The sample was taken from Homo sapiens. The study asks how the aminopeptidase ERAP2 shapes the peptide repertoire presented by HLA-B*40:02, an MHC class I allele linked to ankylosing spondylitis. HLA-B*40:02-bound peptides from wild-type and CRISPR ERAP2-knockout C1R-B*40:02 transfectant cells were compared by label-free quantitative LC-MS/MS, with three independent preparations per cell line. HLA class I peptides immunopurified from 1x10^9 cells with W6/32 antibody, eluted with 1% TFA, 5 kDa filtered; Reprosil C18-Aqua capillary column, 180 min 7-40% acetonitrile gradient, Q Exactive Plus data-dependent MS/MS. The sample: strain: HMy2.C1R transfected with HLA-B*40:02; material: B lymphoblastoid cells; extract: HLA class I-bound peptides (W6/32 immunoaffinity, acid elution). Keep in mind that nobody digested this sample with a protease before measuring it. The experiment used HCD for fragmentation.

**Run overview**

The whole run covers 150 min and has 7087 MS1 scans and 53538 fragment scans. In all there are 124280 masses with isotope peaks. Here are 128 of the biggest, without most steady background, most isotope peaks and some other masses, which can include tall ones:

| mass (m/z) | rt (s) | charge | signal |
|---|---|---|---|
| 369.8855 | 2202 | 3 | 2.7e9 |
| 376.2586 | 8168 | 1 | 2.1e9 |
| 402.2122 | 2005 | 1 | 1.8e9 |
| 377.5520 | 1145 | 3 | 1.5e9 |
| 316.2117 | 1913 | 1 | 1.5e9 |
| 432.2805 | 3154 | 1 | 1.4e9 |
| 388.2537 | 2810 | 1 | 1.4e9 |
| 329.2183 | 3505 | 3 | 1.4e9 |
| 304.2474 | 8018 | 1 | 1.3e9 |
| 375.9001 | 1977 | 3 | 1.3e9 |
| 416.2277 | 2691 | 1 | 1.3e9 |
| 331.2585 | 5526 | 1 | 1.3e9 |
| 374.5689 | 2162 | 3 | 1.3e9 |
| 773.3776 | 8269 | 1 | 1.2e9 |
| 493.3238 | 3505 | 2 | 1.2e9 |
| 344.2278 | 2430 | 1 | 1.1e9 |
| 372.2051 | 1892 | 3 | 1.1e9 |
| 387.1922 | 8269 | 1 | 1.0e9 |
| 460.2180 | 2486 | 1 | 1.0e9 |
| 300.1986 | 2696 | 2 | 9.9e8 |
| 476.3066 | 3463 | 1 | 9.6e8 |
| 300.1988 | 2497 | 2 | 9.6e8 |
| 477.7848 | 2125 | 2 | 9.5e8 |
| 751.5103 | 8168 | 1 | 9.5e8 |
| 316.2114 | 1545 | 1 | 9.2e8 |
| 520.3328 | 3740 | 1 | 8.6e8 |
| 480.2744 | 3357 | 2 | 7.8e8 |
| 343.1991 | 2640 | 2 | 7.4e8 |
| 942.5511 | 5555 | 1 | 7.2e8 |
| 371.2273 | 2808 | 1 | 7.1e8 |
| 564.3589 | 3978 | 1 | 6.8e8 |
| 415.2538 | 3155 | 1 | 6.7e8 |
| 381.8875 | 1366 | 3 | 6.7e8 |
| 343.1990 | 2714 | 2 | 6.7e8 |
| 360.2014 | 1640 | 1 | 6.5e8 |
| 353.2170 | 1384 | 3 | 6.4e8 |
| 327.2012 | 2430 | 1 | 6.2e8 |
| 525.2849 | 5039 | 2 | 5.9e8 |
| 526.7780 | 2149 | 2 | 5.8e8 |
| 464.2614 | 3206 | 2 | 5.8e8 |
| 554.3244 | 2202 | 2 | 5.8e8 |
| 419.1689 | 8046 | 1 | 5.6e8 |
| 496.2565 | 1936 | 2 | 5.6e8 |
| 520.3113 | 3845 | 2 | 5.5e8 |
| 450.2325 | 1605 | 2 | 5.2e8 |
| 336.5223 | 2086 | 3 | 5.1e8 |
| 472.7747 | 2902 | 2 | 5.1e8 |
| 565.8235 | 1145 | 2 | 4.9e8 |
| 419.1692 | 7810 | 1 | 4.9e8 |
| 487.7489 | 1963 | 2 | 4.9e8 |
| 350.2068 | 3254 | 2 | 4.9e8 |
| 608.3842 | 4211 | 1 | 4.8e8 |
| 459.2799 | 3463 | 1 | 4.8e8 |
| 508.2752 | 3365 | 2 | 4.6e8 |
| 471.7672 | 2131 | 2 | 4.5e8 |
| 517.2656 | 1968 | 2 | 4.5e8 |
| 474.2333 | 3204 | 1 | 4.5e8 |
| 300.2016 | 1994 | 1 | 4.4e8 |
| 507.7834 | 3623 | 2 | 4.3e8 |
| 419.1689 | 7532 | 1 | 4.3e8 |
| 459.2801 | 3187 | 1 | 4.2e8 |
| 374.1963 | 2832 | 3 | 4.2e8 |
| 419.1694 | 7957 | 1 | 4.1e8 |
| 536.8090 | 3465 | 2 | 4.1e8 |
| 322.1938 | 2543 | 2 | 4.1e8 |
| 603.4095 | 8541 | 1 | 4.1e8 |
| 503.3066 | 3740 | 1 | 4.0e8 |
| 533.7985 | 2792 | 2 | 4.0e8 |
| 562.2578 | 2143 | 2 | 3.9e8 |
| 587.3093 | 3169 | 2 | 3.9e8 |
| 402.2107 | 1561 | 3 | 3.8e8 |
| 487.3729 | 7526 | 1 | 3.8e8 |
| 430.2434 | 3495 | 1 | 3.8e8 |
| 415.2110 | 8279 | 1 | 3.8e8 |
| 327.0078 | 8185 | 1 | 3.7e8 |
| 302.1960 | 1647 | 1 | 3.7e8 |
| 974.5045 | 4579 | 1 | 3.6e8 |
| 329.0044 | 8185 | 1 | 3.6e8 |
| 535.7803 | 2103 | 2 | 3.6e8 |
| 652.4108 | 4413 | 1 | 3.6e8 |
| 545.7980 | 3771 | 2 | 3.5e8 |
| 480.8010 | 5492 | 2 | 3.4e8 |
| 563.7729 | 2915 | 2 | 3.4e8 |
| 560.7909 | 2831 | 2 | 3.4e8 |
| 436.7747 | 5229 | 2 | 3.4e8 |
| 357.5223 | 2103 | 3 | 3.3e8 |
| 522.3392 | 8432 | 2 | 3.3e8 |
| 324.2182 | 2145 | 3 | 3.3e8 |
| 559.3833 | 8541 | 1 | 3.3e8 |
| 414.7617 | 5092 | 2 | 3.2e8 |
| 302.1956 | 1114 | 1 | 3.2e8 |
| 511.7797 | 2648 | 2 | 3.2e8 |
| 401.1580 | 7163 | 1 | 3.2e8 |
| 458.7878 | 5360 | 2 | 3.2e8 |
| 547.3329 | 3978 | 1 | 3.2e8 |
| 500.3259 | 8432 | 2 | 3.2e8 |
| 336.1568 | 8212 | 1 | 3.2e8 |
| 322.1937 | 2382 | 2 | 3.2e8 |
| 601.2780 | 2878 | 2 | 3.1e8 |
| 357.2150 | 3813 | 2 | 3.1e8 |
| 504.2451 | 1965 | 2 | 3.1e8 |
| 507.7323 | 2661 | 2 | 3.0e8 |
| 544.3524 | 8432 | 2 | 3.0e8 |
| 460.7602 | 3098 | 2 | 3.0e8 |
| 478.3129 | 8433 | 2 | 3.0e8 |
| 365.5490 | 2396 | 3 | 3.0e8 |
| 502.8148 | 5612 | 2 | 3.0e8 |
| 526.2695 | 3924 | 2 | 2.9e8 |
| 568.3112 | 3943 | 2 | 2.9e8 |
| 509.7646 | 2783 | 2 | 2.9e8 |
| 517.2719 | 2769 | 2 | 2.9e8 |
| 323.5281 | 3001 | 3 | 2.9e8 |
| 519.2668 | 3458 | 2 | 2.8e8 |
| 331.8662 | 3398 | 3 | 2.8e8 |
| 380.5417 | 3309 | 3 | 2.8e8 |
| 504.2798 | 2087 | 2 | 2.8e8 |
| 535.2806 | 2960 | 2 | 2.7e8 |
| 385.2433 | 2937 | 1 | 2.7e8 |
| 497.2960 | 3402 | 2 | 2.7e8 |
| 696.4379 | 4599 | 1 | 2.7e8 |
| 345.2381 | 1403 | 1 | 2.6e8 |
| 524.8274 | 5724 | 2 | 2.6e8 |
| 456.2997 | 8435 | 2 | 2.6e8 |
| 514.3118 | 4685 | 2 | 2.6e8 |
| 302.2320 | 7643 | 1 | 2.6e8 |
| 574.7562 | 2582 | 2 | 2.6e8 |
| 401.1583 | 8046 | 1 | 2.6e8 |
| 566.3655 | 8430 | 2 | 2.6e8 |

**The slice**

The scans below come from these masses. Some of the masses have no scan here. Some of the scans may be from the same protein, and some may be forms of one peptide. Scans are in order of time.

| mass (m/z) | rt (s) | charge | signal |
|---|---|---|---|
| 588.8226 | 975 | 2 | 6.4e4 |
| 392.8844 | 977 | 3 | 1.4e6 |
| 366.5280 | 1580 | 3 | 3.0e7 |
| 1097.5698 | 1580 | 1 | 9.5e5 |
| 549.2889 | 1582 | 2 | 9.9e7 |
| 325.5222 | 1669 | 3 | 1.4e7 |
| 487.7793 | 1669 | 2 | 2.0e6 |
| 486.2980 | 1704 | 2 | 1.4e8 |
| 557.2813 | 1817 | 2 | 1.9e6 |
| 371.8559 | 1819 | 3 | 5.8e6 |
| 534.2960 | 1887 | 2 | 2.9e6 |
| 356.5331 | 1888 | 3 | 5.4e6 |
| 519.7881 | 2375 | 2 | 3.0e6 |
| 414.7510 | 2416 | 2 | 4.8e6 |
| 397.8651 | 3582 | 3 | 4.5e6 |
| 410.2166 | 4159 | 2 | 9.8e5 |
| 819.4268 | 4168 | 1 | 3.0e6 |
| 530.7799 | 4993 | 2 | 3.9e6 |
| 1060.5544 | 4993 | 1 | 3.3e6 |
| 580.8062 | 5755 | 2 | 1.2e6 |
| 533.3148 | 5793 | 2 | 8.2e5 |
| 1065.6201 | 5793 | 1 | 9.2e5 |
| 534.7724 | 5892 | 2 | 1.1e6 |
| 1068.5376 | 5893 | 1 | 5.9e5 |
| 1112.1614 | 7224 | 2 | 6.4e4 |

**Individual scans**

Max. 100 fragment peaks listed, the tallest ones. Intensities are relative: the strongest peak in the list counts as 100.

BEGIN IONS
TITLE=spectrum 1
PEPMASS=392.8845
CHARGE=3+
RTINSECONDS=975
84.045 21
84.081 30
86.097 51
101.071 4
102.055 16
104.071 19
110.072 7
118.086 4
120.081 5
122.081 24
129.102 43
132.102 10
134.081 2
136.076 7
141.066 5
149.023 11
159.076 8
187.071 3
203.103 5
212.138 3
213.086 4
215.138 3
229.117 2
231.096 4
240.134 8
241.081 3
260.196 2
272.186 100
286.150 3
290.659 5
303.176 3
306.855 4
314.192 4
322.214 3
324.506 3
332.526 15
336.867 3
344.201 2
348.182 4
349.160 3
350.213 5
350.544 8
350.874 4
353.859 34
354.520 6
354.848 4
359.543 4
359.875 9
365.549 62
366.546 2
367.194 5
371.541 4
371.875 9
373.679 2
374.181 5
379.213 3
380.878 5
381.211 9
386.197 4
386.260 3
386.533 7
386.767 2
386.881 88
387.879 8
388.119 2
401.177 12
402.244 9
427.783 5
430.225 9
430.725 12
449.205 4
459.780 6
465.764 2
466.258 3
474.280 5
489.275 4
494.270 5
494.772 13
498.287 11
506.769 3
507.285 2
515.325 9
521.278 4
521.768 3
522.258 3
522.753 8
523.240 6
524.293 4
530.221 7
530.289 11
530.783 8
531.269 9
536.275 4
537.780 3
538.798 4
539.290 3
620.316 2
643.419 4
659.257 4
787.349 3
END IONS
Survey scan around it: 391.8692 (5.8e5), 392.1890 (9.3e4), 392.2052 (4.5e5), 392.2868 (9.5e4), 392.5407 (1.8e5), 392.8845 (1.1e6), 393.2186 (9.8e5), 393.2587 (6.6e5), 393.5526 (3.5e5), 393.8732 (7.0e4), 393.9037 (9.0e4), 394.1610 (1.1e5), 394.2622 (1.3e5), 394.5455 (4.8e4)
Marked peaks: y1 = 118.086, y3 = 402.244, y4 = 515.325, y5 = 643.419, y5^2+ = 322.214, y6^2+ = 386.260, y7^2+ = 459.780, y7^3+ = 306.855, y8^2+ = 524.293, b7^2+ = 466.258, b8^2+ = 530.289, y2-NH3 = 229.117, y7-CH4SO^2+ = 427.783, b2-H2O = 241.081, b3-H2O = 388.119, b8-H2O^2+ = 521.278, b8-NH3^2+ = 521.768, a1 = 102.055, a2 = 231.096, precursor-H2O^3+ = 386.881, E-H2O immonium = 84.045, K-NH3 immonium = 84.081, L/I immonium = 86.097, Q immonium = 101.071
Potential peptides: {"EEM[Oxidation]KKIRQV": 0.99}

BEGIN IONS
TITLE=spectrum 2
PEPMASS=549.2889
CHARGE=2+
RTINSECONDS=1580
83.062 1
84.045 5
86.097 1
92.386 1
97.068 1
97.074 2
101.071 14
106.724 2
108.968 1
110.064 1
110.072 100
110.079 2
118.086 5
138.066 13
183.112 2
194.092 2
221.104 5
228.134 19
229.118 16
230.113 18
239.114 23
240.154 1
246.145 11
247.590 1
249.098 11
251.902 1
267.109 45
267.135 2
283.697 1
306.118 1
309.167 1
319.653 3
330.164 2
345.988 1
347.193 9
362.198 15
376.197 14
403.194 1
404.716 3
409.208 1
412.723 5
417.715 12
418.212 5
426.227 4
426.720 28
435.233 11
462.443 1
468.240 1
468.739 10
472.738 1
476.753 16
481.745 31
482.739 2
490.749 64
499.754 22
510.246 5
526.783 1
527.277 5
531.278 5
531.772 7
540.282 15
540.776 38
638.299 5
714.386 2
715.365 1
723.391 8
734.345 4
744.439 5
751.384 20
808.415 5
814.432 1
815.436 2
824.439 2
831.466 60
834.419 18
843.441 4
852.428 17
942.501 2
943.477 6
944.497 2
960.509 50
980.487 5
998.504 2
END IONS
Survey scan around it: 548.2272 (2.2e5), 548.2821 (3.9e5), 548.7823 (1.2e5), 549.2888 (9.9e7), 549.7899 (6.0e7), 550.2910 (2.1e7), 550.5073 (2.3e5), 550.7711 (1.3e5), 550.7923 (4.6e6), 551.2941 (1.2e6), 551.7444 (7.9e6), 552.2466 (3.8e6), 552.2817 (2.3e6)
Marked peaks: y1 = 118.086, y2 = 246.145, y3 = 347.193, y6 = 744.439, y7 = 831.466, y8 = 960.509, b2 = 267.109, b4 = 510.246, b5 = 638.299, b5^2+ = 319.653, b6 = 751.384, b6^2+ = 376.197, b7 = 852.428, b7^2+ = 426.720, b8 = 980.487, b8^2+ = 490.749, y2-H2O = 228.134, y2-NH3 = 229.118, y3-NH3 = 330.164, y7-NH3 = 814.432, y8-H2O = 942.501, y8-NH3 = 943.477, b2-H2O = 249.098, b7-H2O = 834.419, b7-H2O^2+ = 417.715, b7-NH3^2+ = 418.212, b8-H2O^2+ = 481.745, a2 = 239.114, a6 = 723.391, a7 = 824.439, precursor-H2O^2+ = 540.282, precursor-NH3^2+ = 540.776, TQ internal = 230.113, E-H2O immonium = 84.045, L/I immonium = 86.097, Q immonium = 101.071, H immonium = 110.072
Potential peptides: {"HESRQITQV": 0.99}

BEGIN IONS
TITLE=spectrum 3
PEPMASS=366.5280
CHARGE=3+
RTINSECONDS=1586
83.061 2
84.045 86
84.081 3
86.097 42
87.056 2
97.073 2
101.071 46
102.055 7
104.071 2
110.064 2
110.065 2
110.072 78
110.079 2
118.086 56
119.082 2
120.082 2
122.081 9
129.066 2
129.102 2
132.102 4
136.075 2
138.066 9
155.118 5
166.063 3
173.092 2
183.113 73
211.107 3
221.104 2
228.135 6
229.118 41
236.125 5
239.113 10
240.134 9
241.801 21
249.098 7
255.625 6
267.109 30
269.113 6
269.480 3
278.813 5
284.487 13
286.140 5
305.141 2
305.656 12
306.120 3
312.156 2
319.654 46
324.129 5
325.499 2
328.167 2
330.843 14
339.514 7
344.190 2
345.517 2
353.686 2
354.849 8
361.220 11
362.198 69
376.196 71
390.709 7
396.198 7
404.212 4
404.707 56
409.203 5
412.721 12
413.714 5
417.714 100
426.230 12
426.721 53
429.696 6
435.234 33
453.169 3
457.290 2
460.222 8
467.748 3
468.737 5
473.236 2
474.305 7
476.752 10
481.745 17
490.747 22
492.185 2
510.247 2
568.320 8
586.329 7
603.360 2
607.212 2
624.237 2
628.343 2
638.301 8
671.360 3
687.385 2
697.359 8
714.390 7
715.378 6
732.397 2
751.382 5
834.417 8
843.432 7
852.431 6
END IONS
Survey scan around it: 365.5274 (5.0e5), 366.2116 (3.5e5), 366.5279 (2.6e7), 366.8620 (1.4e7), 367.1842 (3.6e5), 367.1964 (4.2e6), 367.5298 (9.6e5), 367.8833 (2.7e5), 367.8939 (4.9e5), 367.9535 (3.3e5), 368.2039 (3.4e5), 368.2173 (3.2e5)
Same neutral mass as scan 2, at another charge and at about the same time. Shared peaks include scan 2's b5, b5^2+, b6, b6^2+, b7, b7^2+, b8^2+ and y1.
Marked peaks: y1 = 118.086, b2 = 267.109, b4 = 510.247, b4^2+ = 255.625, b5 = 638.301, b5^2+ = 319.654, b6 = 751.382, b6^2+ = 376.196, b7 = 852.431, b7^2+ = 426.721, b8^2+ = 490.747, y2-H2O = 228.135, y2-NH3 = 229.118, b2-H2O = 249.098, b7-H2O = 834.417, b7-H2O^2+ = 417.714, b8-H2O^2+ = 481.745, a2 = 239.113, E-H2O immonium = 84.045, L/I immonium = 86.097, Q immonium = 101.071, E immonium = 102.055, H immonium = 110.072
Potential peptides: {"HESRQITQV": 0.99}

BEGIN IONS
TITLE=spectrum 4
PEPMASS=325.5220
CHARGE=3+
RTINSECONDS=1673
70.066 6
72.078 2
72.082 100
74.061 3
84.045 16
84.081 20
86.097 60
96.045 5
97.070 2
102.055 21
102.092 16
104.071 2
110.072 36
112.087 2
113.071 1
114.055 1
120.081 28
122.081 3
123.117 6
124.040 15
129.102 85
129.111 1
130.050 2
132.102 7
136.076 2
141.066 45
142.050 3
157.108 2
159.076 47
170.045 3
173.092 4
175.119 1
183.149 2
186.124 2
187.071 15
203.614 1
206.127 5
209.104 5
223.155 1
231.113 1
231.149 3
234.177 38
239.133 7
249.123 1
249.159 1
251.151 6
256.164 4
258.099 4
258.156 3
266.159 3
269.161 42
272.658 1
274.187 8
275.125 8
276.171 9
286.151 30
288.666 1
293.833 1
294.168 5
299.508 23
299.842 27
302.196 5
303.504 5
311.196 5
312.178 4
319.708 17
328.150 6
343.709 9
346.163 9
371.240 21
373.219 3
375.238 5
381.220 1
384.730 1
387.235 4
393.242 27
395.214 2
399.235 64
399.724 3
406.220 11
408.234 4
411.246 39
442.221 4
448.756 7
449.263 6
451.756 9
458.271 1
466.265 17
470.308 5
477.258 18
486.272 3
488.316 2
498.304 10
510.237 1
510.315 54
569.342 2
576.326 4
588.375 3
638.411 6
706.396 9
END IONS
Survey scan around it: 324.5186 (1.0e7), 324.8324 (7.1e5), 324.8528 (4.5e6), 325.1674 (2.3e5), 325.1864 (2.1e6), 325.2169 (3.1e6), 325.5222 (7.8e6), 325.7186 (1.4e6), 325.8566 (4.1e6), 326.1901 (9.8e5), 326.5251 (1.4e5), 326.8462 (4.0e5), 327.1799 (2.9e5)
Marked peaks: y1 = 132.102, y2 = 269.161, y3 = 406.220, y3^2+ = 203.614, y4 = 477.258, y4^2+ = 239.133, y5 = 576.326, y5^2+ = 288.666, b2 = 286.151, b3 = 399.235, b4 = 498.304, b5 = 569.342, b6 = 706.396, y2-H2O = 251.151, b3-H2O = 381.220, b5-H2O^2+ = 276.171, a2 = 258.156, a3 = 371.240, a4 = 470.308, AHH internal = 346.163, V immonium = 72.082, E-H2O immonium = 84.045, L/I immonium = 86.097, E immonium = 102.055, H immonium = 110.072, R-NH3 immonium = 112.087
Potential peptides: {"RELVAHHL": 0.99}

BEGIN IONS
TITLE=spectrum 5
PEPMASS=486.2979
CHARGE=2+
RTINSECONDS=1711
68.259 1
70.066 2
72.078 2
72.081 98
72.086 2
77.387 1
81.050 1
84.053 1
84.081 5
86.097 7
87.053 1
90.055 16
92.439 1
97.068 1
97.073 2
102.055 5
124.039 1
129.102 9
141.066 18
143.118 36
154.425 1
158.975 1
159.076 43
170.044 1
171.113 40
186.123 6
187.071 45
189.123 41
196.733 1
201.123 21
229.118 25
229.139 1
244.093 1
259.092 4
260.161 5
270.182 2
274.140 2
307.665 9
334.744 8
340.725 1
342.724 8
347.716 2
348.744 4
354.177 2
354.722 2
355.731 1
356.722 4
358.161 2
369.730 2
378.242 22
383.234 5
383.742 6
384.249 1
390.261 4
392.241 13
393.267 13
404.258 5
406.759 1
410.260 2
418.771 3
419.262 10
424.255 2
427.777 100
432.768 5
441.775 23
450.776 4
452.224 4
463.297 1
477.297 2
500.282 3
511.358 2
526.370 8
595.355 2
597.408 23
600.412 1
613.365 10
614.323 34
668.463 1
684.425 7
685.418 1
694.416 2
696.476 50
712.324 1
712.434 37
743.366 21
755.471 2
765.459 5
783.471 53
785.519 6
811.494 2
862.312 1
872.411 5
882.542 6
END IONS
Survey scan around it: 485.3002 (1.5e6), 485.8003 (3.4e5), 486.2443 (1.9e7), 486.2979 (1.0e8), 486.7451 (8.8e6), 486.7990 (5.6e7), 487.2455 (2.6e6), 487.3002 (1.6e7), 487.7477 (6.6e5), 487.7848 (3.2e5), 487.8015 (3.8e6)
Marked peaks: nothing assigned
Potential peptides: not identified

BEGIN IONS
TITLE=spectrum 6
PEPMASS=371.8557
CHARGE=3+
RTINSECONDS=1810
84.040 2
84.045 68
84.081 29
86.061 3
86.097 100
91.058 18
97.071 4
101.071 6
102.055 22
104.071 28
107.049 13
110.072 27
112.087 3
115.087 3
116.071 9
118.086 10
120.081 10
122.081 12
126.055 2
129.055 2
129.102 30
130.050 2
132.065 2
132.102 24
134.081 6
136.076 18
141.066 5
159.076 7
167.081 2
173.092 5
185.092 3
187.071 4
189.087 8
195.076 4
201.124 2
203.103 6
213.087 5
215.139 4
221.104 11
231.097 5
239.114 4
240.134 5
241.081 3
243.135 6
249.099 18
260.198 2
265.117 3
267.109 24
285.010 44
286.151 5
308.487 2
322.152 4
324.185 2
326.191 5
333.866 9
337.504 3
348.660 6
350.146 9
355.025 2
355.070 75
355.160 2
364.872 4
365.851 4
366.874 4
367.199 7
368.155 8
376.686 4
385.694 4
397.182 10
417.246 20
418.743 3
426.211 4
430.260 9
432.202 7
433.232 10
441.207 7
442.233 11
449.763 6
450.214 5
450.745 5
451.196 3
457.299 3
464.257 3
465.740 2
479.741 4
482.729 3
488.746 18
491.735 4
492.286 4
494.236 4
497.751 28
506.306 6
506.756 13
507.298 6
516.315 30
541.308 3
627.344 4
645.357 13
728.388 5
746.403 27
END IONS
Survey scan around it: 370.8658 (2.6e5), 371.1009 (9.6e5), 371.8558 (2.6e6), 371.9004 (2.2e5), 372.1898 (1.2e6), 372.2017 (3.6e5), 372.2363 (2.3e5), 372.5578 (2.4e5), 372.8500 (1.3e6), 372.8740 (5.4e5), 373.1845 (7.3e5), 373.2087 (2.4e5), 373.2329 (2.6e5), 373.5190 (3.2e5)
Marked peaks: y1 = 132.102, y3 = 417.246, y4 = 516.315, y5 = 645.357, y6 = 746.403, y7^2+ = 442.233, y8^2+ = 506.756, b2 = 231.097, b3 = 368.155, b8^2+ = 491.735, y2-H2O = 243.135, y5-H2O = 627.344, y6-H2O = 728.388, y7-H2O^2+ = 433.232, y8-H2O^2+ = 497.751, b2-H2O = 213.087, b3-H2O = 350.146, b4-H2O = 451.196, b8-H2O^2+ = 482.729, a2 = 203.103, precursor-H2O^3+ = 365.851, E-H2O immonium = 84.045, L/I immonium = 86.097, E immonium = 102.055, H immonium = 110.072, R-NH3 immonium = 112.087
Potential peptides: {"TEHTEVREI": 0.99}

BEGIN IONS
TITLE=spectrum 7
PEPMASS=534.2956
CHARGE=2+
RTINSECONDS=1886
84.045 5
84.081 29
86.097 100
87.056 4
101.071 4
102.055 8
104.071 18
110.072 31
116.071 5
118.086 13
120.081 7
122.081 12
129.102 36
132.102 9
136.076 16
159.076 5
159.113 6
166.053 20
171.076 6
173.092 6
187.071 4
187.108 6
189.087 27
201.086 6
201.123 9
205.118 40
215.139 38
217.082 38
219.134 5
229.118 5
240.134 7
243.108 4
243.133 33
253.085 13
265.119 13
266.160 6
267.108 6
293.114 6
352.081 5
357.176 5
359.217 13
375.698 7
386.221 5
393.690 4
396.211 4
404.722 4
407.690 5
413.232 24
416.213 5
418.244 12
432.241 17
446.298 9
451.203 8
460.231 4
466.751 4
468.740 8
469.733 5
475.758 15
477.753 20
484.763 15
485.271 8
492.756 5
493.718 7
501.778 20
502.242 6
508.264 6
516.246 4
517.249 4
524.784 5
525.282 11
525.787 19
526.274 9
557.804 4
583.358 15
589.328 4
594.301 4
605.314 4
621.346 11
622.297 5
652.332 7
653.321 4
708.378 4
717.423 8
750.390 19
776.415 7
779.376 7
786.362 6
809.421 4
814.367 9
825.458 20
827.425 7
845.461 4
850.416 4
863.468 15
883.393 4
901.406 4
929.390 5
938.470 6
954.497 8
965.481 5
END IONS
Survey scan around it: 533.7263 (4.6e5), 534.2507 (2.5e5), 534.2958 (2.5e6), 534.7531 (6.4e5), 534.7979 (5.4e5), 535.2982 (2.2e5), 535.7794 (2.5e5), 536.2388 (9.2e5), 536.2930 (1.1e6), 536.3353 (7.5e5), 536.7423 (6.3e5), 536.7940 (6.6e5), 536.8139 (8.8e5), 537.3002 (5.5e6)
Marked peaks: y1 = 118.086, y2 = 205.118, y4 = 446.298, y5 = 583.358, y7 = 825.458, y7^2+ = 413.232, y8 = 954.497, y8^2+ = 477.753, b2 = 243.133, b3 = 357.176, b5 = 622.297, b6 = 750.390, b6^2+ = 375.698, b7 = 863.468, b7^2+ = 432.241, b8^2+ = 475.758, y2-H2O = 187.108, y7-NH3^2+ = 404.722, b7-H2O = 845.461, b8-H2O^2+ = 466.751, a2 = 215.139, a5 = 594.301, precursor-NH3^2+ = 525.787, IS internal = 201.123, NQ internal = 243.108, HK internal = 266.160, NQHK internal = 508.264, E-H2O immonium = 84.045, K-NH3 immonium = 84.081, L/I immonium = 86.097, N immonium = 87.056, Q immonium = 101.071, E immonium = 102.055, H immonium = 110.072
Potential peptides: {"IENQHKISV": 0.99}

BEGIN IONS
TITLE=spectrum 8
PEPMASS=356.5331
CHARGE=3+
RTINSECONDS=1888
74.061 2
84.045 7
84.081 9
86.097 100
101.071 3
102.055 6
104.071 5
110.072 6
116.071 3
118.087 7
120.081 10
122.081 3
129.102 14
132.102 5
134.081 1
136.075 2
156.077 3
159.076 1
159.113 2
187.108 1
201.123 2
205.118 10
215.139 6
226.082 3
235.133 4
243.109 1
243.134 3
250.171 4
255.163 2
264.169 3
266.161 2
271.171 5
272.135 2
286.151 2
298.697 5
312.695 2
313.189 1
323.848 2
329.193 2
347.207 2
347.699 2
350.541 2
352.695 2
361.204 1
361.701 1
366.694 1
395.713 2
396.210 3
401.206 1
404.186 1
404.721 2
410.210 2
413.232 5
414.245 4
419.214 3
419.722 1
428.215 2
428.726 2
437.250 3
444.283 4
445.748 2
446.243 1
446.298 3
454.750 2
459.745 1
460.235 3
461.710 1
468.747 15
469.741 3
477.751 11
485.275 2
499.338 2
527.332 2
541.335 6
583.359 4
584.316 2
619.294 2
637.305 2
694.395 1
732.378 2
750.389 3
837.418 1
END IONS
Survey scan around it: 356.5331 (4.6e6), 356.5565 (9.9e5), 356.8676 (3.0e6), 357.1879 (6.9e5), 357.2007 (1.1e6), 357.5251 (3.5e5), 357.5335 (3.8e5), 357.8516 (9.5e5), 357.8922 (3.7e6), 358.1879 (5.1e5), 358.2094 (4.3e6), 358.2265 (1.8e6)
Same neutral mass as scan 7, at another charge and at about the same time. Recurring here: that scan's b2, b6, y1, y2, y4, y5, y7^2+ and y8^2+.
Marked peaks: y1 = 118.087, y2 = 205.118, y4 = 446.298, y5 = 583.359, y7^2+ = 413.232, y8^2+ = 477.751, b2 = 243.134, b6 = 750.389, y2-H2O = 187.108, y6-NH3 = 694.395, y6-H2O^2+ = 347.207, y6-NH3^2+ = 347.699, y7-NH3^2+ = 404.721, y8-H2O^2+ = 468.747, b6-H2O = 732.378, b6-H2O^2+ = 366.694, a2 = 215.139, IS internal = 201.123, NQ internal = 243.109, HK internal = 266.161, E-H2O immonium = 84.045, K-NH3 immonium = 84.081, L/I immonium = 86.097, Q immonium = 101.071, E immonium = 102.055, H immonium = 110.072
Potential peptides: {"IENQHKISV": 0.99}

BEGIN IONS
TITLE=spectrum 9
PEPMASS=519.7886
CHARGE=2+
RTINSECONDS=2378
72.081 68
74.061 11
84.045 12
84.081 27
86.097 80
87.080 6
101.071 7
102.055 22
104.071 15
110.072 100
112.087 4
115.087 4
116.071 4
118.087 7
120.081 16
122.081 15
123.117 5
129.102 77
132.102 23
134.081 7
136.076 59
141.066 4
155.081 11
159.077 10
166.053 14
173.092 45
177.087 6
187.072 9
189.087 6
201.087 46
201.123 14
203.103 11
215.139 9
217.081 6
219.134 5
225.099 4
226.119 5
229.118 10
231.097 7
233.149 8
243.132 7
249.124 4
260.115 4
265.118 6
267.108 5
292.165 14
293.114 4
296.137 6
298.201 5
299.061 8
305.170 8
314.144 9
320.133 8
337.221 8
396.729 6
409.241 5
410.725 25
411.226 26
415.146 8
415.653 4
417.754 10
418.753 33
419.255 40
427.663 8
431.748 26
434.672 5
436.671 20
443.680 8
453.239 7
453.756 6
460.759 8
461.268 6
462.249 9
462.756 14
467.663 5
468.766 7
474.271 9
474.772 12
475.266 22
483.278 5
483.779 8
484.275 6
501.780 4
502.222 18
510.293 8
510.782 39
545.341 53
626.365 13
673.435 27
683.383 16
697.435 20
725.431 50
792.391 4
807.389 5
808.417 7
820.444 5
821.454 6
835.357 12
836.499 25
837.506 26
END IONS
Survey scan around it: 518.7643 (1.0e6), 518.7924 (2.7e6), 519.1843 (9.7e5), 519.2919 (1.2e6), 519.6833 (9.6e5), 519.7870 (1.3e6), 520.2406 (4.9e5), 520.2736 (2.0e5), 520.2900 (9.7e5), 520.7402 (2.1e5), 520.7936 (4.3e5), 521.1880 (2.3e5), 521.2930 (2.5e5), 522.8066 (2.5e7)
Marked peaks: nothing assigned
Potential peptides: not identified

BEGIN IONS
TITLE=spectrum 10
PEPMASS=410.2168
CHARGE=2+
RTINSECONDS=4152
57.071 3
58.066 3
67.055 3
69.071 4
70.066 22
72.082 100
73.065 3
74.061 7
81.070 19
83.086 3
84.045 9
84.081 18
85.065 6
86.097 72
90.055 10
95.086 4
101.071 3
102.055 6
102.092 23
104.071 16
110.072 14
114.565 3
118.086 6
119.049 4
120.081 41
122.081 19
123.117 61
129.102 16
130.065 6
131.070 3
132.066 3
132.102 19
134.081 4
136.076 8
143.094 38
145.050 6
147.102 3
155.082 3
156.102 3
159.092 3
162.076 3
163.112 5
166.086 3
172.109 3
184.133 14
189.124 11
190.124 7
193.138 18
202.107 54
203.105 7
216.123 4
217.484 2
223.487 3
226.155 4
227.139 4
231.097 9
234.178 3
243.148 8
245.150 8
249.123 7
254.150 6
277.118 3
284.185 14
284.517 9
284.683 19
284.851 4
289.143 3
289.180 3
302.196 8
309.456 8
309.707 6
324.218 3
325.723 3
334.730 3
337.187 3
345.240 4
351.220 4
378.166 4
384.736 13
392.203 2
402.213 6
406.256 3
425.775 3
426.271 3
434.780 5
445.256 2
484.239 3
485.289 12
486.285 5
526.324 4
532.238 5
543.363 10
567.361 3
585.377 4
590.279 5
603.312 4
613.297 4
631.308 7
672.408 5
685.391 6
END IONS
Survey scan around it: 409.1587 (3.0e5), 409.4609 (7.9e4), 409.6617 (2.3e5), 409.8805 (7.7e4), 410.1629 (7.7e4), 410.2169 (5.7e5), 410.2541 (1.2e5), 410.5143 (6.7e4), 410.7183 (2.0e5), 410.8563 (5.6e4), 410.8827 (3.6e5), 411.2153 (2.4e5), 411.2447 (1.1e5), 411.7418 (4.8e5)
Marked peaks: y1 = 90.055, y2 = 189.124, b2 = 231.097, b3 = 378.166, b5 = 532.238, b6 = 631.308, b6-H2O = 613.297, a1 = 74.061, a2 = 203.105, a6 = 603.312, PGV internal = 254.150, P immonium = 70.066, V immonium = 72.082, E-H2O immonium = 84.045, E immonium = 102.055, F immonium = 120.081
Potential peptides: {"TEFPGVVA": 0.90}

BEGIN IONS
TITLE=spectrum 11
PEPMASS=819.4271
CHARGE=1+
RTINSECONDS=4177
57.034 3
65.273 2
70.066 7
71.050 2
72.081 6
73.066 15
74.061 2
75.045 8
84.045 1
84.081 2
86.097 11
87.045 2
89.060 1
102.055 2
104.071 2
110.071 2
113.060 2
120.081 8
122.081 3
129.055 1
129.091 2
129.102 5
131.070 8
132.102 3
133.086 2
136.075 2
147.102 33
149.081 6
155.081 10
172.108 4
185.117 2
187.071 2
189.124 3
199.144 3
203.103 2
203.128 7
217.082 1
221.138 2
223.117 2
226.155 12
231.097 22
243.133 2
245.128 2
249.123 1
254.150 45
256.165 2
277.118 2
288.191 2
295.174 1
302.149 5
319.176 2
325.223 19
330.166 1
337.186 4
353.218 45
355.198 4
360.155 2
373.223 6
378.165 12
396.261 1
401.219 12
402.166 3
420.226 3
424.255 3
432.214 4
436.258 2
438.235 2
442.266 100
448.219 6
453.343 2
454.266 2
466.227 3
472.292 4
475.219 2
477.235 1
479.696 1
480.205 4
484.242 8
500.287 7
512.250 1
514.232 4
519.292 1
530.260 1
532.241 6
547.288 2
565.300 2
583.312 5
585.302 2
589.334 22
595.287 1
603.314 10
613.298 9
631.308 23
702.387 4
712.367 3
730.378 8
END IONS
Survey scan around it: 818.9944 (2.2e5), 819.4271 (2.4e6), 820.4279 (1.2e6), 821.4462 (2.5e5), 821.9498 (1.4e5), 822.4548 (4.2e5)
Same neutral mass as scan 10, at another charge and at about the same time. The peaks in common include scan 10's b2, b3, b5, b6 and y2.
Marked peaks: y2 = 189.124, y3 = 288.191, y5 = 442.266, y6 = 589.334, b2 = 231.097, b3 = 378.165, b4 = 475.219, b5 = 532.241, b6 = 631.308, b7 = 730.378, b5-H2O = 514.232, b6-H2O = 613.298, b7-H2O = 712.367, a1 = 74.061, a2 = 203.103, a6 = 603.314, a7 = 702.387, PGV internal = 254.150, GVV internal = 256.165, FPG internal = 302.149, PGVV internal = 353.218, FPGV internal = 401.219, P immonium = 70.066, V immonium = 72.081, E-H2O immonium = 84.045, E immonium = 102.055, F immonium = 120.081
Potential peptides: {"TEFPGVVA": 0.99}

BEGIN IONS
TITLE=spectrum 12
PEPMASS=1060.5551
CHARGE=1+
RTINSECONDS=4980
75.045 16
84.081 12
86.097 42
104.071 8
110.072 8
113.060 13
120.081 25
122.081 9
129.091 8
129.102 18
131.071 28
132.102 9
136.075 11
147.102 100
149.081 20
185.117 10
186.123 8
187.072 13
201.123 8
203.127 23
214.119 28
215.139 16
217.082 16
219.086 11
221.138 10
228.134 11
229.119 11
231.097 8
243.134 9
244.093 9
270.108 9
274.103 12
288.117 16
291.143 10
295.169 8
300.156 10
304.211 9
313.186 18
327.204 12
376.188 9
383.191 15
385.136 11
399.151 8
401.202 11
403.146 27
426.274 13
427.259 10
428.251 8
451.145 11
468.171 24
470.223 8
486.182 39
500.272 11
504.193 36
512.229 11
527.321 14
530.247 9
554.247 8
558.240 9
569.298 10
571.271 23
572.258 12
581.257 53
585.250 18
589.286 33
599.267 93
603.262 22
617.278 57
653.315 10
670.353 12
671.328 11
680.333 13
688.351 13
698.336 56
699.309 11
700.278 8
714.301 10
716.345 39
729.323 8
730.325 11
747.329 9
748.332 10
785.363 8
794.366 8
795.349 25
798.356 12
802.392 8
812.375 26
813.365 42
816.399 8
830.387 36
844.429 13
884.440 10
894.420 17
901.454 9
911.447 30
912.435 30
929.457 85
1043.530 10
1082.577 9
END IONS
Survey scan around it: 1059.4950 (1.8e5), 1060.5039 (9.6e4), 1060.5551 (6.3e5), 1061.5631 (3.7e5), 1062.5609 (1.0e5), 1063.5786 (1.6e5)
Marked peaks: y1 = 132.102, b2 = 217.082, b3 = 274.103, b4 = 403.146, b5 = 504.193, b6 = 617.278, b7 = 716.345, b8 = 830.387, b9 = 929.457, y3-H2O = 327.204, y4-H2O = 426.274, b5-H2O = 486.182, b6-H2O = 599.267, b7-H2O = 698.336, b8-H2O = 812.375, b8-NH3 = 813.365, b9-H2O = 911.447, b9-NH3 = 912.435, a6 = 589.286, a7 = 688.351, a8 = 802.392, precursor-NH3 = 1043.530, GET-H2O internal = 270.108, GET internal = 288.117, VNV internal = 313.186, GETI internal = 401.202, TIVN internal = 428.251, L/I immonium = 86.097
Potential peptides: {"SEGETIVNVL": 0.99}

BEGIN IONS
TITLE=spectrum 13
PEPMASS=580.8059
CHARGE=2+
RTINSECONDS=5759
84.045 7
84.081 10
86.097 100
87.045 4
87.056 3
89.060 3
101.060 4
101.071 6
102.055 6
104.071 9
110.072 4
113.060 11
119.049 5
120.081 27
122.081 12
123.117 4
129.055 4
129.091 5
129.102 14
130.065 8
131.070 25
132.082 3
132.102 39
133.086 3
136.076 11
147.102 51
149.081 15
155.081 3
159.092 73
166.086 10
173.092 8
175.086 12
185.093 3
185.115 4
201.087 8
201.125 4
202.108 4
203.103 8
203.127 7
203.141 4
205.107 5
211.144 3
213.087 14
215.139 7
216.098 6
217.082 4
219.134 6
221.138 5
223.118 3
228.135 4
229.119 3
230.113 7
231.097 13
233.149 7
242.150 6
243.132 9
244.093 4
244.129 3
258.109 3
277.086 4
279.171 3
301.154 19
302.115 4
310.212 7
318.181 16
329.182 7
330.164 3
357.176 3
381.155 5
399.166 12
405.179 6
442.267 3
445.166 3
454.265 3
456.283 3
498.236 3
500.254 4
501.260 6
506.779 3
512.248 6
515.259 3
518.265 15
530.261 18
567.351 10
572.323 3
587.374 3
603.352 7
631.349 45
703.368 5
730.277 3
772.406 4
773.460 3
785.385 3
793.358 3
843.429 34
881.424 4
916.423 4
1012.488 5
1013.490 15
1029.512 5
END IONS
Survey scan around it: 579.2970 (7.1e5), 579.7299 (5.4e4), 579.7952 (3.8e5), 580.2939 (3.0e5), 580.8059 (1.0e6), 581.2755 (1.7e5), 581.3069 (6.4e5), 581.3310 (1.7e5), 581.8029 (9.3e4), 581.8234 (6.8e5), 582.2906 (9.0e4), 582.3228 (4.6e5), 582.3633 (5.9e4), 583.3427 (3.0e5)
Marked peaks: y1 = 132.102, y2 = 318.181, y4 = 530.261, b2 = 277.086, b3 = 405.179, b4 = 518.265, b5 = 631.349, b7 = 843.429, b8 = 1029.512, b8^2+ = 515.259, y4-H2O = 512.248, b2-CH4SO = 213.087, b4-CH4SO = 454.265, b4-H2O = 500.254, b5-CH4SO = 567.351, b8-NH3 = 1012.488, a5 = 603.352, PDW internal = 399.166, E-H2O immonium = 84.045, K-NH3 immonium = 84.081, L/I immonium = 86.097, E immonium = 102.055, W immonium = 159.092
Potential peptides: {"M[Oxidation]EKLIPDWL": 0.99}

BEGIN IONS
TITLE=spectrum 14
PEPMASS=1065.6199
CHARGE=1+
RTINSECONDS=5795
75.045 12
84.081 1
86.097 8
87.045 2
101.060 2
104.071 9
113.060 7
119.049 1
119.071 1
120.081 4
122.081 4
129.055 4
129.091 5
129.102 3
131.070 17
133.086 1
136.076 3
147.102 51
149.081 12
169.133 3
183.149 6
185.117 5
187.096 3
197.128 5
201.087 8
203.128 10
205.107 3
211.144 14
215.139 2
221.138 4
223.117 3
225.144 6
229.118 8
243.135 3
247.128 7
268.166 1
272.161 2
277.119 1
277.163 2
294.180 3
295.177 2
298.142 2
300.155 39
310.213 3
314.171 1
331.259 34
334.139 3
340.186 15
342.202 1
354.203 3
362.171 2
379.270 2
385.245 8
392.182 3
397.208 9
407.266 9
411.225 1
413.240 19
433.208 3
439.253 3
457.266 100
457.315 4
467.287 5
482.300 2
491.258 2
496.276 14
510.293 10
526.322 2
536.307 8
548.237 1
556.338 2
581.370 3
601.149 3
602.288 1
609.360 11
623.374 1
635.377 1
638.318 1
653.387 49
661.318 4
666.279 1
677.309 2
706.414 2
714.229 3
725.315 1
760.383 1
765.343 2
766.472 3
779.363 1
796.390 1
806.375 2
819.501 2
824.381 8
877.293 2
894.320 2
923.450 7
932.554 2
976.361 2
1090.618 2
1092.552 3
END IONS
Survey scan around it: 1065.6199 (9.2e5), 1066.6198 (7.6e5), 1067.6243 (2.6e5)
Marked peaks: y2 = 247.128, y4 = 457.266, y5 = 556.338, y6 = 653.387, y7 = 766.472, b2 = 201.087, b3 = 300.155, b4 = 413.240, b5 = 510.293, b6 = 609.360, b7 = 706.414, b8 = 819.501, y2-H2O = 229.118, y3-H2O = 342.202, y4-H2O = 439.253, y6-H2O = 635.377, a3 = 272.161, a4 = 385.245, a5 = 482.300, a6 = 581.370, PVP internal = 294.180, VIP internal = 310.213, PIE internal = 340.186, IPVP internal = 407.266, PVPIE internal = 536.307, L/I immonium = 86.097
Potential peptides: {"AEVIPVPIEV": 0.99}

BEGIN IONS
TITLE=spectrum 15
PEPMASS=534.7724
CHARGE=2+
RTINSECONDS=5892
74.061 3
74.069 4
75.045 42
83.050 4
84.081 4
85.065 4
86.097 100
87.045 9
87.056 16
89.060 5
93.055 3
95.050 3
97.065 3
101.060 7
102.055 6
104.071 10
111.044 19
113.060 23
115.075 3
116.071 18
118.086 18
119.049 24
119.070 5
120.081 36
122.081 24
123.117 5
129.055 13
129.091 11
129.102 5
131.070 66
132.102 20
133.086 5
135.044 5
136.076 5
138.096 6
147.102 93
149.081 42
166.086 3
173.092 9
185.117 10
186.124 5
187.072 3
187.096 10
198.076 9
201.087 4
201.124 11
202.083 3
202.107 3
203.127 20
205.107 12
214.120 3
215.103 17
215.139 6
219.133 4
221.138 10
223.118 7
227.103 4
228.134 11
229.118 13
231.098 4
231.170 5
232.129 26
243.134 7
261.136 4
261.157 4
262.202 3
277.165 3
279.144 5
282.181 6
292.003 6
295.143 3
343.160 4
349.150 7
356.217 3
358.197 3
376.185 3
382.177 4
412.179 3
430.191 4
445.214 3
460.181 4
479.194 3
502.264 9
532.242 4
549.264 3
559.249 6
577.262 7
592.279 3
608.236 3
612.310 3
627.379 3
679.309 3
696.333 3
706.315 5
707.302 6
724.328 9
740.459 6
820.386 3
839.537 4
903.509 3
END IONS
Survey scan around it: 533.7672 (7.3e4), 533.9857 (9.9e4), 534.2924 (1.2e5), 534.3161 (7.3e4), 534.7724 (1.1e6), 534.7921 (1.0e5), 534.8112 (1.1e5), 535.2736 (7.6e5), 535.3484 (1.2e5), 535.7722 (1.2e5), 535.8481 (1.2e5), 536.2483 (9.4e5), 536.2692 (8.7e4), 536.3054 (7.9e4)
Marked peaks: y1 = 118.086, y2 = 232.129, b2 = 229.118, b3 = 343.160, b4 = 430.191, b5 = 577.262, b6 = 724.328, y2-H2O = 214.120, y2-NH3 = 215.103, b4-H2O = 412.179, b5-H2O = 559.249, b6-H2O = 706.315, b6-NH3 = 707.302, b7-NH3 = 820.386, a2 = 201.124, a5 = 549.264, a6 = 696.333, NSF internal = 349.150, SFF internal = 382.177, L/I immonium = 86.097, N immonium = 87.056, E immonium = 102.055, F immonium = 120.081
Potential peptides: {"VENSFFLNV": 0.99}

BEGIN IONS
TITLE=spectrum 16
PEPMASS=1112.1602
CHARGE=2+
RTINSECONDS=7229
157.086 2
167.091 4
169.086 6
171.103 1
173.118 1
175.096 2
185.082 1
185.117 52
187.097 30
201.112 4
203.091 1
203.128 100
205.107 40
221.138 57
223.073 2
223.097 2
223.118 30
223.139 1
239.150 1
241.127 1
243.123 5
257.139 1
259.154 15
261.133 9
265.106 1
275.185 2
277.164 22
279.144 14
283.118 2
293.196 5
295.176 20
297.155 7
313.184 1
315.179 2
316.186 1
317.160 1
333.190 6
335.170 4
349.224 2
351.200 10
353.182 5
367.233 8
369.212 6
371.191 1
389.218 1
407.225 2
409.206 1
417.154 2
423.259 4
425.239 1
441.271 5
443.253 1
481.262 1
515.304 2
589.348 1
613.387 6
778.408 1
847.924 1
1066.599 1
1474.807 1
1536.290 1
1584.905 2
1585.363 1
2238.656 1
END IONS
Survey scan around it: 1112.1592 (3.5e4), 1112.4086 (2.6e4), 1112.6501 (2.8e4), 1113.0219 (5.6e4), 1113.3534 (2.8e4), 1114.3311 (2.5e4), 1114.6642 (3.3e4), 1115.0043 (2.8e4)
Marked peaks: nothing assigned
Potential peptides: no reliable match

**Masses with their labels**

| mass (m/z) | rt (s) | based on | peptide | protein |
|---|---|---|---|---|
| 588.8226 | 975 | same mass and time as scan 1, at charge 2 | EEM[Oxidation]KKIRQV | CNOT7 |
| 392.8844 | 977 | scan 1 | EEM[Oxidation]KKIRQV | CNOT7 |
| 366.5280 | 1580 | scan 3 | HESRQITQV | PPP6C (or a close relative) |
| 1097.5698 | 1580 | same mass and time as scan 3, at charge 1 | HESRQITQV | PPP6C (or a close relative) |
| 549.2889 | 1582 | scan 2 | HESRQITQV | PPP6C (or a close relative) |
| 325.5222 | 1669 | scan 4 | RELVAHHL | CCNI |
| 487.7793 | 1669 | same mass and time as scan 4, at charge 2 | RELVAHHL | CCNI |
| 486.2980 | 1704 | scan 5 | unlabelled | - |
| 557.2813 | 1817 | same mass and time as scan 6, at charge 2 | TEHTEVREI | ASPM |
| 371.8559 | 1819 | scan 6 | TEHTEVREI | ASPM |
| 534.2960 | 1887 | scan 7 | IENQHKISV | ASPM |
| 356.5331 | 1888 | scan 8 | IENQHKISV | ASPM |
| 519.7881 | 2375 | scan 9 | unlabelled | - |
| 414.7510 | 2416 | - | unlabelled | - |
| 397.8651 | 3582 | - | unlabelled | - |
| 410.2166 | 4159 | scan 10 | TEFPGVVA | CNOT7 |
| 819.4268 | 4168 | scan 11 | TEFPGVVA | CNOT7 |
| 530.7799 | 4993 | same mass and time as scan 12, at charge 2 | SEGETIVNVL | DIP2B |
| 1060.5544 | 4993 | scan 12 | SEGETIVNVL | DIP2B |
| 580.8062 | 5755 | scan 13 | M[Oxidation]EKLIPDWL | CCNI |
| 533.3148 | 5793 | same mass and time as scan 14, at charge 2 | AEVIPVPIEV | DIP2B |
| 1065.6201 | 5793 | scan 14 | AEVIPVPIEV | DIP2B |
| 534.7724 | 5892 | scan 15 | VENSFFLNV | PPT1 |
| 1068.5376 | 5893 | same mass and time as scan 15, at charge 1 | VENSFFLNV | PPT1 |
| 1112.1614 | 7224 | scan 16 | unlabelled | - |

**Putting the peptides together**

- Scans 1, 10 and 11: 2 peptides of CCR4-NOT transcription complex subunit 7 (CNOT7, Q9UIV1). These scans cover residues 22-30 and 41-48 of its 285 residues.
- Scans 4 and 13: 2 peptides of Cyclin-I (CCNI, Q14094). These scans cover residues 211-219 and 240-247 of its 377 residues.
- Scans 6, 7 and 8: 2 peptides of Abnormal spindle-like microcephaly-associated protein (ASPM, Q8IZT6). These scans cover residues 591-599 and 734-742 of its 3477 residues.
- Scans 12 and 14: 2 peptides of Disco-interacting protein 2 homolog B (DIP2B, Q9P265). These scans cover residues 425-434 and 550-559 of its 1576 residues.